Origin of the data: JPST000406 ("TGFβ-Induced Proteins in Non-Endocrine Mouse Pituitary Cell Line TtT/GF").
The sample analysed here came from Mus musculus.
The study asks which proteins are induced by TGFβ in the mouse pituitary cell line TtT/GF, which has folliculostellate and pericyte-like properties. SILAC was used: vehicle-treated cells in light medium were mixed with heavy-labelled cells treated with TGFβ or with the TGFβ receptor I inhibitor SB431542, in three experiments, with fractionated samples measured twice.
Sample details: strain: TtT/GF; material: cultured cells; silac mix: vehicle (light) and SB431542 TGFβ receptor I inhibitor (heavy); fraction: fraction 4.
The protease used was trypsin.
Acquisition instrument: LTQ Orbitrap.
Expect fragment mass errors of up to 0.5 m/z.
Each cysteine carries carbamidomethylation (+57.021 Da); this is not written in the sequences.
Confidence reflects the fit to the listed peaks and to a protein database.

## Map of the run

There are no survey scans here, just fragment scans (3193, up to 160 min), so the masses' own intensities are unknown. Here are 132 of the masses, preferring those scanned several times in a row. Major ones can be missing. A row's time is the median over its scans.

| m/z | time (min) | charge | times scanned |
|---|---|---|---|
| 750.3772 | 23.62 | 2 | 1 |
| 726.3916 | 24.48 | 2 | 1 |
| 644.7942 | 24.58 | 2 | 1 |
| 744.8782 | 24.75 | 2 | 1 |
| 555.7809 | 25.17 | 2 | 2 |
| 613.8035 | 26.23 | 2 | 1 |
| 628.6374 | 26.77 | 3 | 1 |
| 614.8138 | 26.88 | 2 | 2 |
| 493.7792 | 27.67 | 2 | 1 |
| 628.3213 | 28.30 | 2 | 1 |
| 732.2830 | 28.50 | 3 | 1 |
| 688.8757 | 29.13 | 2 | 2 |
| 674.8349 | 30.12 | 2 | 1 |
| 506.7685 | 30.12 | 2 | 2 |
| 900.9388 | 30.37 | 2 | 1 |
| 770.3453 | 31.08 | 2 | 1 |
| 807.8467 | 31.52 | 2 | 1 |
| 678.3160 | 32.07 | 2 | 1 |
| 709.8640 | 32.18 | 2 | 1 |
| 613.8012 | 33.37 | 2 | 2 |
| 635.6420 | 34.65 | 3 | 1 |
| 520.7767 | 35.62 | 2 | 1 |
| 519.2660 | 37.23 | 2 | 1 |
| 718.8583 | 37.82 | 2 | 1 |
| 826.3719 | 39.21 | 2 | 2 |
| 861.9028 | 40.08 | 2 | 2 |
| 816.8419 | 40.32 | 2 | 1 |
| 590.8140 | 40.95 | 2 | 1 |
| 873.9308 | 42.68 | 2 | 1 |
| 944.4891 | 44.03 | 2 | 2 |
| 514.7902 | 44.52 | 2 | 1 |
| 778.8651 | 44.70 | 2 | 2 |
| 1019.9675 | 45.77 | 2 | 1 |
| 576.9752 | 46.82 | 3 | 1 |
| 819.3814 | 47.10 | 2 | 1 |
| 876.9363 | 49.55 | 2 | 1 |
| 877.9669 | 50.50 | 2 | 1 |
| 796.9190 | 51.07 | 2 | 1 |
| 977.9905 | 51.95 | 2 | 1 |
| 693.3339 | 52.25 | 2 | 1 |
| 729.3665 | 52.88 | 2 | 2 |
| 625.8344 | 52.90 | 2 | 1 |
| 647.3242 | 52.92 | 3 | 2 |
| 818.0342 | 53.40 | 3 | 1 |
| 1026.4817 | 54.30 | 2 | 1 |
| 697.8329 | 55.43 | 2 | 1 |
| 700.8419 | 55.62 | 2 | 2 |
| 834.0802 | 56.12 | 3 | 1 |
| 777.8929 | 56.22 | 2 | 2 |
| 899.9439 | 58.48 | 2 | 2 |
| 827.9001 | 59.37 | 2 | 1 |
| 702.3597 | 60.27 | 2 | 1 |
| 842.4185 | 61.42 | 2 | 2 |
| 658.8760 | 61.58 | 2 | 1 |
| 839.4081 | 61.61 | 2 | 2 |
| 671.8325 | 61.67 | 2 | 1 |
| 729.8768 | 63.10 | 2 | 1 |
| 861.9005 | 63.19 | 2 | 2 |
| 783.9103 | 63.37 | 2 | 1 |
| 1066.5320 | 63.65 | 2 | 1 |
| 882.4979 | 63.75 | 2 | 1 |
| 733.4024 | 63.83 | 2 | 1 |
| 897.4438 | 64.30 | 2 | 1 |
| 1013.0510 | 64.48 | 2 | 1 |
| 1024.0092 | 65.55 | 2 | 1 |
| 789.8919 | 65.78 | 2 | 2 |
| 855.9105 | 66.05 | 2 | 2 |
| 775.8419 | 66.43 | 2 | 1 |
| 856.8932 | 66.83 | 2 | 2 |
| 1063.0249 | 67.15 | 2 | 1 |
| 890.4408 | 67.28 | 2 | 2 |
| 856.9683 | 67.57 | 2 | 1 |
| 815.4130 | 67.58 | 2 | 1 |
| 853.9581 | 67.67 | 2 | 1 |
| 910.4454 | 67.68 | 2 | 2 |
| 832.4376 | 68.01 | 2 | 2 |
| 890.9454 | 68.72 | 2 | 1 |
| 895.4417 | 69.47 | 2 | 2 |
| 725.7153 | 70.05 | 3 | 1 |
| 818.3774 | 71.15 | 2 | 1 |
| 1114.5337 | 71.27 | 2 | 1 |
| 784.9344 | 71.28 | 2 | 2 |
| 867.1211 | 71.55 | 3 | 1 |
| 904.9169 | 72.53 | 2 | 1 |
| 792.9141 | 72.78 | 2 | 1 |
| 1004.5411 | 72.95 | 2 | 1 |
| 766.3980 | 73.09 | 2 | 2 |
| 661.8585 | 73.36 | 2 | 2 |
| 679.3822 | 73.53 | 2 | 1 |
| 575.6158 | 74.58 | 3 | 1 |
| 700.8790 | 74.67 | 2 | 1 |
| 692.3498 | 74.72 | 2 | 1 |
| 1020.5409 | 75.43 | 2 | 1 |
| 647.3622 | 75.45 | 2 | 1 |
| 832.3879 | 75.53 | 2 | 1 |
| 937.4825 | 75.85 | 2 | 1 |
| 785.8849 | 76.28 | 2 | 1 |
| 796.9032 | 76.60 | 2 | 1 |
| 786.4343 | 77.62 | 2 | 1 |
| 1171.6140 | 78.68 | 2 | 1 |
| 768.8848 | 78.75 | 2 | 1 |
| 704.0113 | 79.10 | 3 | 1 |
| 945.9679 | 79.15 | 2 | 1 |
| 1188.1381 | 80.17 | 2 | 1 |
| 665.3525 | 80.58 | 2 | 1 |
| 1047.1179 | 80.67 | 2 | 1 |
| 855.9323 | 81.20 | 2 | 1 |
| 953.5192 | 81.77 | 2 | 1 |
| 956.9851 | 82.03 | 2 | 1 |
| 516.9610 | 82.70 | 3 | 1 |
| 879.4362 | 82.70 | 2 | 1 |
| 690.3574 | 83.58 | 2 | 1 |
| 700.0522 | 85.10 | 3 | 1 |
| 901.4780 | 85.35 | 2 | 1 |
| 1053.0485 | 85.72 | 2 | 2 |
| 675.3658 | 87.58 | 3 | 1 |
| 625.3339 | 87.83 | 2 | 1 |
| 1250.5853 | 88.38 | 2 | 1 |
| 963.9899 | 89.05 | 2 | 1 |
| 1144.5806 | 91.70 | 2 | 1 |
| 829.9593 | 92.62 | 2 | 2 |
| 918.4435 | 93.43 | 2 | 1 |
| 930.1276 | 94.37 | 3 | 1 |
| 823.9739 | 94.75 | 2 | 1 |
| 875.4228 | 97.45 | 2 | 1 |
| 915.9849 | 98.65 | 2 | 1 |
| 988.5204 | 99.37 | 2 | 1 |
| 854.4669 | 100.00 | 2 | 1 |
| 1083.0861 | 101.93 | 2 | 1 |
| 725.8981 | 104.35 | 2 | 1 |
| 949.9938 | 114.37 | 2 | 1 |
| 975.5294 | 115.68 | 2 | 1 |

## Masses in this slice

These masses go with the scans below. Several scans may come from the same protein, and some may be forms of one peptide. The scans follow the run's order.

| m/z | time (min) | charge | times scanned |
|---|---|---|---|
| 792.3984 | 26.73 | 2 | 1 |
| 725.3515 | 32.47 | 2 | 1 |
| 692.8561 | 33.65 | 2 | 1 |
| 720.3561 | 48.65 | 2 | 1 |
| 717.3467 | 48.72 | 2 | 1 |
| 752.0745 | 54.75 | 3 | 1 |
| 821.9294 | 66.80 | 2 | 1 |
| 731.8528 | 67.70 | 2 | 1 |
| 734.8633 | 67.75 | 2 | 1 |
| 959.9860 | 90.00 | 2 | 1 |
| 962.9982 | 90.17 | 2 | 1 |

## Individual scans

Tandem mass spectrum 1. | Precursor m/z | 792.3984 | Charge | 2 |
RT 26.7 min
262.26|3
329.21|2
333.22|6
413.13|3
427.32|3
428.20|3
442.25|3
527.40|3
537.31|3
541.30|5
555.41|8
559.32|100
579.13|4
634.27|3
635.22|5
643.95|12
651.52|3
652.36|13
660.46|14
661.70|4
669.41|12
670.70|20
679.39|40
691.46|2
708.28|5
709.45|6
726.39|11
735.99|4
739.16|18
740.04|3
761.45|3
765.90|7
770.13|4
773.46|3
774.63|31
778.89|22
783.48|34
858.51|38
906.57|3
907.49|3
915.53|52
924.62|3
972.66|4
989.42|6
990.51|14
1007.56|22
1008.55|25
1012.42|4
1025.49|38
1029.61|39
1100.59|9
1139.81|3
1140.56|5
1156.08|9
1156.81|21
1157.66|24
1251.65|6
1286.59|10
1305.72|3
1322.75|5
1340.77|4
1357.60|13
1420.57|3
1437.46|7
Fragment matches: {"y2+ +DK": 262.26, "y3+ +A": 333.22, "y5+ +PE": 559.32, "y6+ +T": 660.46, "y7+ +T": 761.45, "y8+ +P": 858.51, "y9+ +G": 915.53, "y10+ +N": 1029.61, "y11+ +A": 1100.59, "y12+ +G": 1157.66, "y13+ +E": 1286.59, "y13++": 643.95, "y14+ +A": 1357.60, "y14++": 679.39, "y15++ +I": 735.99, "b4+": 427.32, "b6+ +GA": 555.41, "b7+ +N": 669.41, "b8+ +G": 726.39, "b10+ +PT": 924.62, "b11+ +T": 1025.49, "b13+ +PE": 1251.65, "b14+ +A": 1322.75, "y5-H2O+": 541.30, "y12-NH3+": 1140.56, "b6-H2O+": 537.31, "b7-H2O+": 651.52, "b7-NH3+": 652.36, "b8-NH3+": 709.45, "b10-H2O+": 906.57, "b11-H2O+": 1007.56, "b11-NH3+": 1008.55, "b14-NH3+": 1305.72, "a6+": 527.40, "p-H2O++": 783.48}
Proposed peptide: IIAEGANGPTTPEADK (confidence 0.99)
Source protein: Glutamate dehydrogenase 1, mitochondrial (Glud1, P26443)

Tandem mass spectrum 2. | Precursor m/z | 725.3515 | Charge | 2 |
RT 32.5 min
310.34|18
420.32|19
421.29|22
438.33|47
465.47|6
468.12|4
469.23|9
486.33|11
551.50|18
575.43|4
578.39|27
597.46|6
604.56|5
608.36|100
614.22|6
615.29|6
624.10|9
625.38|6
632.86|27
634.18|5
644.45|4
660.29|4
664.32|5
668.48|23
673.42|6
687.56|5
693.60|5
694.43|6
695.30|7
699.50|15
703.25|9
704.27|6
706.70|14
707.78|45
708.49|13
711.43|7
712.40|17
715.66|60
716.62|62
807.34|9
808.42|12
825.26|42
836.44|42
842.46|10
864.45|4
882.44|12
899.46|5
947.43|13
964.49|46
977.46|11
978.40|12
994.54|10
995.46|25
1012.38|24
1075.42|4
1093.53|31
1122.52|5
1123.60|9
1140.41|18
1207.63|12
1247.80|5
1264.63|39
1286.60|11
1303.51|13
Fragment matches: {"y2+ +YK": 310.34, "y3+ +Q": 438.33, "y4+ +I": 551.50, "y5+ +G": 608.36, "y7+ +DL": 836.44, "y8+ +Q": 964.49, "y9+ +E": 1093.53, "y10+ +N": 1207.63, "y10++": 604.56, "y11+ +G": 1264.63, "y11++": 632.86, "y12++ +A": 668.48, "b5+": 486.33, "b6+ +Q": 614.22, "b8+ +DL": 842.46, "b9+ +G": 899.46, "b10+ +I": 1012.38, "b11+ +Q": 1140.41, "b12+ +Y": 1303.51, "y3-H2O+": 420.32, "y3-NH3+": 421.29, "y8-NH3+": 947.43, "y9-H2O+": 1075.42, "b5-H2O+": 468.12, "b5-NH3+": 469.23, "b7-H2O+": 711.43, "b8-NH3+": 825.26, "b9-NH3+": 882.44, "b10-H2O+": 994.54, "b10-NH3+": 995.46, "b11-H2O+": 1122.52, "b11-NH3+": 1123.60, "b12-NH3+": 1286.60, "p-H2O++": 716.62}
Proposed peptide: NAGNEQDLGIQYK (confidence 0.99)
Source protein: Catenin alpha-1 (Ctnna1, P26231)

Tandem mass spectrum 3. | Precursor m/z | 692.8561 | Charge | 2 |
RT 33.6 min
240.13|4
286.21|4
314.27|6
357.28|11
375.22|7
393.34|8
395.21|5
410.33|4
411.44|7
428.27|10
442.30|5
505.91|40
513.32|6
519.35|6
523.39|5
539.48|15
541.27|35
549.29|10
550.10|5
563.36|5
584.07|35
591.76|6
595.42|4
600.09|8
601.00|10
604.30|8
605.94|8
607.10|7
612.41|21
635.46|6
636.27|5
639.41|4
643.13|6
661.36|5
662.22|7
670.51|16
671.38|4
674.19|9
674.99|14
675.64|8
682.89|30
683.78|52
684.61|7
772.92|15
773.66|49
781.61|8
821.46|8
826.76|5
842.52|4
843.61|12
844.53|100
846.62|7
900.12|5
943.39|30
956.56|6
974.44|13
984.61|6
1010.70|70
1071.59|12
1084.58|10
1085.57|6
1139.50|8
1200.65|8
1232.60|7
Fragment matches: {"y3+ +EEK[+6.0201]": 411.44, "y4+ +Q": 539.48, "y6+ +SF": 773.66, "y7+ +A": 844.53, "y8+ +V": 943.39, "y9+ +Q": 1071.59, "y10+ +E": 1200.65, "y10++": 601.00, "b3+ +IAE": 314.27, "b4+ +Q": 442.30, "b5+ +V": 541.27, "b6+ +A": 612.41, "b8+ +SF": 846.62, "b9+ +Q": 974.44, "b11+ +EE": 1232.60, "y3-H2O+": 393.34, "b5-H2O+": 523.39, "b6-NH3+": 595.42, "b9-H2O+": 956.56, "a3+": 286.21, "a5+": 513.32, "p-H2O++": 683.78}
Proposed peptide: IAEQVASFQEEK[+6.0201] (confidence 0.99)
Source protein: Catenin alpha-1 (Ctnna1, P26231)

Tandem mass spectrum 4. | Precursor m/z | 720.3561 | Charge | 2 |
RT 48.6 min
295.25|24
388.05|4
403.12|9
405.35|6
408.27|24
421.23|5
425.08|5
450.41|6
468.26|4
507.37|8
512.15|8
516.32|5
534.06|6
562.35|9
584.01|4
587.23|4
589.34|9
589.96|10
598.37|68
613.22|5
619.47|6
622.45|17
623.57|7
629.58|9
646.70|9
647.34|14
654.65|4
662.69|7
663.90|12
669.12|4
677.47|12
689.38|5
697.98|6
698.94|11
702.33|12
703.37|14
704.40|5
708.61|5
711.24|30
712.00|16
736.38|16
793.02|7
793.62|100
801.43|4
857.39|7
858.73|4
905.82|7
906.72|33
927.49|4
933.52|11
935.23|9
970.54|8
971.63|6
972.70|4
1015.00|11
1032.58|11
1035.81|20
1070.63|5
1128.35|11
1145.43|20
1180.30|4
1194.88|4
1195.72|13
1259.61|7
Fragment matches: {"y2+ +NR[+6.0201]": 295.25, "y3+ +I": 408.27, "y4+ +V": 507.37, "y5+ +D": 622.45, "y6+ +N": 736.38, "y7+ +G": 793.62, "y8+ +L": 906.72, "y9+ +E": 1035.81, "y10+ +C": 1195.72, "y10++": 598.37, "y11++ +M": 663.90, "b3+ +LMC": 405.35, "b5+ +EL": 647.34, "b8+ +GND": 933.52, "b9+ +V": 1032.58, "b10+ +I": 1145.43, "b11+ +N": 1259.61, "b4-H2O+": 516.32, "b5-H2O+": 629.58, "b7-NH3+": 801.43, "a5+": 619.47, "p-H2O++": 711.24, "y5+ M+1": 623.57}
Proposed peptide: LMCELGNDVINR[+6.0201] (confidence 0.99)
Source protein: Arf-GAP with coiled-coil, ANK repeat and PH domain-containing protein 2 (Acap2, Q6ZQK5)

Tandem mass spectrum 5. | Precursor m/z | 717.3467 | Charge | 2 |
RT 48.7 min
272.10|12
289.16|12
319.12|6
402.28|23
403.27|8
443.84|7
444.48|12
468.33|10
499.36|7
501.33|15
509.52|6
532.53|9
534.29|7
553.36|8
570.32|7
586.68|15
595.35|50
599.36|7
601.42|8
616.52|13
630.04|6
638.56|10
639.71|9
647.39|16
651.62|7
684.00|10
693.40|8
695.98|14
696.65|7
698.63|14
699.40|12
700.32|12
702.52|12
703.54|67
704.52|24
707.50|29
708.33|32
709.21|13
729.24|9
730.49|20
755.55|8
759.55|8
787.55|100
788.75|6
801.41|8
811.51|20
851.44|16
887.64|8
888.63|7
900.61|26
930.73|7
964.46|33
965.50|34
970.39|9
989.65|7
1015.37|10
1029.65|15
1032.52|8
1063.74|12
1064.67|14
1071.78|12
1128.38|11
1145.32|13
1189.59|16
Against scan 4, the neutral mass is about 6.02 Da lighter. Recurring here: scan 4's b5+ and b9+. Moved by the same mass: that scan's y2+ to 289.16, y3+ to 402.28, y4+ to 501.33, y5+ to 616.52, y6+ to 730.49.
Fragment matches: {"y2+ +NR": 289.16, "y3+ +I": 402.28, "y4+ +V": 501.33, "y5+ +D": 616.52, "y6+ +N": 730.49, "y7+ +G": 787.55, "y8+ +L": 900.61, "y9+ +E": 1029.65, "y10+ +C": 1189.59, "y10++": 595.35, "b4+": 534.29, "b5+ +L": 647.39, "b9+": 1032.52, "y5-NH3+": 599.36, "b7-NH3+": 801.41, "p-H2O++": 708.33, "y3+ M+1": 403.27, "y7+ M+1": 788.75}
Proposed peptide: LMCELGNDVINR (confidence 0.99)
Source protein: Arf-GAP with coiled-coil, ANK repeat and PH domain-containing protein 2 (Acap2, Q6ZQK5)

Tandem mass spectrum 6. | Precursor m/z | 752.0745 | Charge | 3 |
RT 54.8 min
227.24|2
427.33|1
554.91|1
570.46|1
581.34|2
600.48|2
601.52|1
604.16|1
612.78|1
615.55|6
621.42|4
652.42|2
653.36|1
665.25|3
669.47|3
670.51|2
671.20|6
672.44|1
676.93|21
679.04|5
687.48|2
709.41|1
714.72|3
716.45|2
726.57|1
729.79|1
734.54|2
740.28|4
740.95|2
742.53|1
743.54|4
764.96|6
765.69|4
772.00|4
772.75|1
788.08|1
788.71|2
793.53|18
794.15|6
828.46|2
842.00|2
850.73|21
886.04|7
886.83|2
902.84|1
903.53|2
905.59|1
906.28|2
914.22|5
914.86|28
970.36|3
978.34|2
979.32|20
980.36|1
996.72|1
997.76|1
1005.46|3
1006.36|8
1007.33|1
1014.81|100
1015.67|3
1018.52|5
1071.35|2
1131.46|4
Compared with scan 1, this peptide measures about 670.42 Da heavier. Shared peaks include that scan's b7+. Shifted by that mass, divided by the ion's charge: scan 1's y13++ to 979.32 (y18++ here), y14++ to 1014.81 (y19++ here).
Fragment matches: {"y10++": 615.55, "y12++ +TT": 716.45, "y13++ +P": 764.96, "y14++ +G": 793.53, "y15++ +N": 850.73, "y16++ +A": 886.04, "y17++ +G": 914.86, "y18++ +E": 979.32, "y19++ +A": 1014.81, "y19+++": 676.93, "b7+": 669.47, "y19-NH3++": 1006.36}
Proposed peptide: IIAEGANGPTTPEADK[+6.0201]IFLER[+6.0201] (confidence 0.99)
Source protein: Glutamate dehydrogenase 1, mitochondrial (Glud1, P26443)

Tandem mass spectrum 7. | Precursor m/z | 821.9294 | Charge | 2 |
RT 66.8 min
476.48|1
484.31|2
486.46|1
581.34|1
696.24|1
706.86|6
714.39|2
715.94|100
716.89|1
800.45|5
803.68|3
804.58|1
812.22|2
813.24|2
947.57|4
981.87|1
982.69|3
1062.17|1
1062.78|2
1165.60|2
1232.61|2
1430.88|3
Fragment matches: {"y7+": 800.45, "y8+ +F": 947.57, "y9+ +D": 1062.78, "y13+": 1430.88, "y13++": 715.94, "y13-H2O++": 706.86}
Proposed peptide: LVPTGLDFGQEGFTR[+6.0201] (confidence 0.90)
Source protein: 28S rRNA (cytosine-C(5))-methyltransferase (Nop2, Q922K7)

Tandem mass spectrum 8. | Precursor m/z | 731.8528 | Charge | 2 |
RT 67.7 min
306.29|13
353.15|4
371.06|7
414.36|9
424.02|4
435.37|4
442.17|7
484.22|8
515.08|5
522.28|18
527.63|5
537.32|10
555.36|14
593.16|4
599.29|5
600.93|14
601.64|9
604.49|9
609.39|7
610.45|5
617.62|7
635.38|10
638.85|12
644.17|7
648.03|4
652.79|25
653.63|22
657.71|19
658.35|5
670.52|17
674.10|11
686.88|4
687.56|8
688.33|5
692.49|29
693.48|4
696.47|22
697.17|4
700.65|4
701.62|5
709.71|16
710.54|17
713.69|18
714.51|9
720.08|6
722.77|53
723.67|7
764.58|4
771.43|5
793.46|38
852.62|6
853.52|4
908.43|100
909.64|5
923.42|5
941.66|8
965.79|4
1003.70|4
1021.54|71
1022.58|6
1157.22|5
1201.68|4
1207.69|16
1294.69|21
Fragment matches: {"y2+ +MR": 306.29, "y3+ +E": 435.37, "y4+ +S": 522.28, "y5+ +L": 635.38, "y6+ +G": 692.49, "y7+ +T": 793.46, "y8+ +D": 908.43, "y9+ +I": 1021.54, "y10+ +W": 1207.69, "y10++": 604.49, "y11+ +S": 1294.69, "y11++": 648.03, "y12++ +P": 696.47, "b4+": 442.17, "b5+ +I": 555.36, "b6+ +D": 670.52, "b7+ +T": 771.43, "b9+ +GL": 941.66, "y9-H2O+": 1003.70, "y11-H2O++": 638.85, "y12-H2O++": 687.56, "b5-H2O+": 537.32, "a4+": 414.36, "p-H2O++": 722.77, "y6+ M+1": 693.48, "y9+ M+1": 1022.58}
Proposed peptide: APSWIDTGLSEMR (confidence 0.99)
Source protein: Alpha-crystallin B chain (Cryab, P23927)

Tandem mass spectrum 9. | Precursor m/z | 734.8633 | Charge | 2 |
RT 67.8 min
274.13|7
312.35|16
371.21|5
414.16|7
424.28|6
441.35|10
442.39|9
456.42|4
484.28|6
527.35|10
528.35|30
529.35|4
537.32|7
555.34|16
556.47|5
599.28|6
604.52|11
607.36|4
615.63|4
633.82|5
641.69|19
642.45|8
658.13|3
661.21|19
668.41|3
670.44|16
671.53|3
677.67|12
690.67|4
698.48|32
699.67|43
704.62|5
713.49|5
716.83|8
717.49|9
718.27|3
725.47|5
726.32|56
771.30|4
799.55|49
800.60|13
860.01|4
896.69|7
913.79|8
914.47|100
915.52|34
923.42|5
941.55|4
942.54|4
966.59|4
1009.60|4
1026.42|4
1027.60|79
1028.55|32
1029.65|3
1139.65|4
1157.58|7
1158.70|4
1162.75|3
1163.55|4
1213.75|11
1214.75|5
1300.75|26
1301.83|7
Against scan 8, the neutral mass is about 6.02 Da heavier. Shared peaks include scan 8's b5+, b6+ and b9+. Moved by the same mass: scan 8's y2+ to 312.35, y3+ to 441.35, y4+ to 528.35, y6+ to 698.48, y7+ to 799.55.
Fragment matches: {"y2+ +MR[+6.0201]": 312.35, "y3+ +E": 441.35, "y4+ +S": 528.35, "y6+ +GL": 698.48, "y7+ +T": 799.55, "y8+ +D": 914.47, "y9+ +I": 1027.60, "y10+ +W": 1213.75, "y11+ +S": 1300.75, "y12++ +P": 699.67, "b5+": 555.34, "b6+ +D": 670.44, "b9+ +TGL": 941.55, "b11+ +SE": 1157.58, "y9-H2O+": 1009.60, "b5-H2O+": 537.32, "b11-H2O+": 1139.65, "a5+": 527.35, "p-H2O++": 726.32, "y4+ M+1": 529.35, "b5+ M+1": 556.47, "b6+ M+1": 671.53, "y7+ M+1": 800.60, "y8+ M+1": 915.52, "b11+ M+1": 1158.70, "y10+ M+1": 1214.75, "y11+ M+1": 1301.83}
Proposed peptide: APSWIDTGLSEMR[+6.0201] (confidence 0.99)
Source protein: Alpha-crystallin B chain (Cryab, P23927)

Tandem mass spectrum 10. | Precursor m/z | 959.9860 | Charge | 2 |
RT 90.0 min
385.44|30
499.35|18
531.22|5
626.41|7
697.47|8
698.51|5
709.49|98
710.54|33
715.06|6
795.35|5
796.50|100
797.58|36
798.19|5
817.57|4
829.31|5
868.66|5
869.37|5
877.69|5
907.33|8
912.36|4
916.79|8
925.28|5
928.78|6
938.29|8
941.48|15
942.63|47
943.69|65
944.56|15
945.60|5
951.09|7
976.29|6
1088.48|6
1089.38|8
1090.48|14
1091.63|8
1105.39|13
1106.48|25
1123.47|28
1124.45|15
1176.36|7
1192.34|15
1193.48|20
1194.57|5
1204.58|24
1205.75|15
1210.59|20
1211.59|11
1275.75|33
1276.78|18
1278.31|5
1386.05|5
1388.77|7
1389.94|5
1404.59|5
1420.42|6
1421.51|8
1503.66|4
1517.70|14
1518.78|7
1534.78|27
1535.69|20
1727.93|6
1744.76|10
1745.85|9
Fragment matches: {"y3+ +PIR": 385.44, "y4+ +N": 499.35, "y6+ +PL": 709.49, "y7+ +S": 796.50, "y8+ +F": 943.69, "y9+ +F": 1090.48, "y10+ +N": 1204.58, "y11+ +A": 1275.75, "y12+ +I": 1388.77, "b5+": 531.22, "b8+ +IAN": 829.31, "b10+ +FF": 1123.47, "b11+ +S": 1210.59, "b14+ +PLN": 1534.78, "b16+ +PI": 1744.76, "b6-H2O+": 626.41, "b7-H2O+": 697.47, "b10-NH3+": 1106.48, "b11-NH3+": 1193.48, "b14-NH3+": 1517.70, "b16-NH3+": 1727.93, "p-H2O++": 951.09, "y6+ M+1": 710.54, "y7+ M+1": 797.58, "y8+ M+1": 944.56, "y9+ M+1": 1091.63, "b10+ M+1": 1124.45, "b11-NH3+ M+1": 1194.57, "y10+ M+1": 1205.75, "b11+ M+1": 1211.59, "y11+ M+1": 1276.78, "y12+ M+1": 1389.94, "b14-NH3+ M+1": 1518.78, "b14+ M+1": 1535.69, "b16+ M+1": 1745.85}
Proposed peptide: ATENDIANFFSPLNPIR (confidence 0.99)
Source protein: Heterogeneous nuclear ribonucleoprotein H3 (Hnrnph3, D3Z3N4)

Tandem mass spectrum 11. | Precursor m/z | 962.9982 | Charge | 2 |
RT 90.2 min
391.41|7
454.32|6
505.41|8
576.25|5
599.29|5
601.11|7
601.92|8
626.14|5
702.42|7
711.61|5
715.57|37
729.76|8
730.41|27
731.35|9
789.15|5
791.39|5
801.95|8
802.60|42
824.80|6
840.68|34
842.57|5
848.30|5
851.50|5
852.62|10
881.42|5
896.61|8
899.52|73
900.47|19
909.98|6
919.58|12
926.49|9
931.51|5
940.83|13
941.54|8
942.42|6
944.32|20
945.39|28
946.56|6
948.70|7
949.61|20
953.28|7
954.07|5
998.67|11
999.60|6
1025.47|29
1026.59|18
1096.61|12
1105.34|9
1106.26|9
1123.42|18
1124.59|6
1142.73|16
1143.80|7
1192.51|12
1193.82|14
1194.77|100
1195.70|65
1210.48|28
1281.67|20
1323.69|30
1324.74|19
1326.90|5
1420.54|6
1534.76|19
Against scan 10, the neutral mass is about 6.02 Da heavier. Shared peaks include scan 10's b10+ and b14+. Moved by the same mass: scan 10's y3+ to 391.41, y4+ to 505.41, y6+ to 715.57, y7+ to 802.60, y8+ to 949.61.
Fragment matches: {"y3+ +PIR[+6.0201]": 391.41, "y4+ +N": 505.41, "y6+ +PL": 715.57, "y7+ +S": 802.60, "y8+ +F": 949.61, "y9+ +F": 1096.61, "y11+ +AN": 1281.67, "b10+": 1123.42, "b13+ +SPL": 1420.54, "b14+ +N": 1534.76, "y8-H2O+": 931.51, "b6-H2O+": 626.14, "b11-H2O+": 1192.51, "b11+ or y10+": 1210.48, "b10+ M+1": 1124.59}
Proposed peptide: ATENDIANFFSPLNPIR[+6.0201] (confidence 0.99)
Source protein: Heterogeneous nuclear ribonucleoprotein H3 (Hnrnph3, D3Z3N4)

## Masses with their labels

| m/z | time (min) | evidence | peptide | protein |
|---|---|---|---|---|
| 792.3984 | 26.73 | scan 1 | IIAEGANGPTTPEADK | Glud1 |
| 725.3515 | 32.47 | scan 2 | NAGNEQDLGIQYK | Ctnna1 |
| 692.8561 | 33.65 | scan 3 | IAEQVASFQEEK[+6.0201] | Ctnna1 |
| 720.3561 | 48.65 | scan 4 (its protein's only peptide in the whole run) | LMCELGNDVINR[+6.0201] | Acap2 (rests on one peptide) |
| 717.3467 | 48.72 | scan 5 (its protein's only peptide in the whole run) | LMCELGNDVINR | Acap2 (rests on one peptide) |
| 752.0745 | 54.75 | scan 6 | IIAEGANGPTTPEADK[+6.0201]IFLER[+6.0201] | Glud1 |
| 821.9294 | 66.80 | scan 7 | LVPTGLDFGQEGFTR[+6.0201] | Nop2 |
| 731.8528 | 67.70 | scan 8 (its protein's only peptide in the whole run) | APSWIDTGLSEMR | Cryab (rests on one peptide) |
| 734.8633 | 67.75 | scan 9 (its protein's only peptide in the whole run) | APSWIDTGLSEMR[+6.0201] | Cryab (rests on one peptide) |
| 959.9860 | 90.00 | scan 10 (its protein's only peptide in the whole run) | ATENDIANFFSPLNPIR | Hnrnph3 (rests on one peptide) |
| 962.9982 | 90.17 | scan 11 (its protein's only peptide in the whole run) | ATENDIANFFSPLNPIR[+6.0201] | Hnrnph3 (rests on one peptide) |

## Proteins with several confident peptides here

- Scans 1 and 6: 2 peptides of Glutamate dehydrogenase 1, mitochondrial (Glud1, P26443). These scans cover residues 400-420 of its 558 residues.
- Scans 2 and 3: 2 peptides of Catenin alpha-1 (Ctnna1, P26231). These scans cover residues 166-178 and 684-695 of its 906 residues.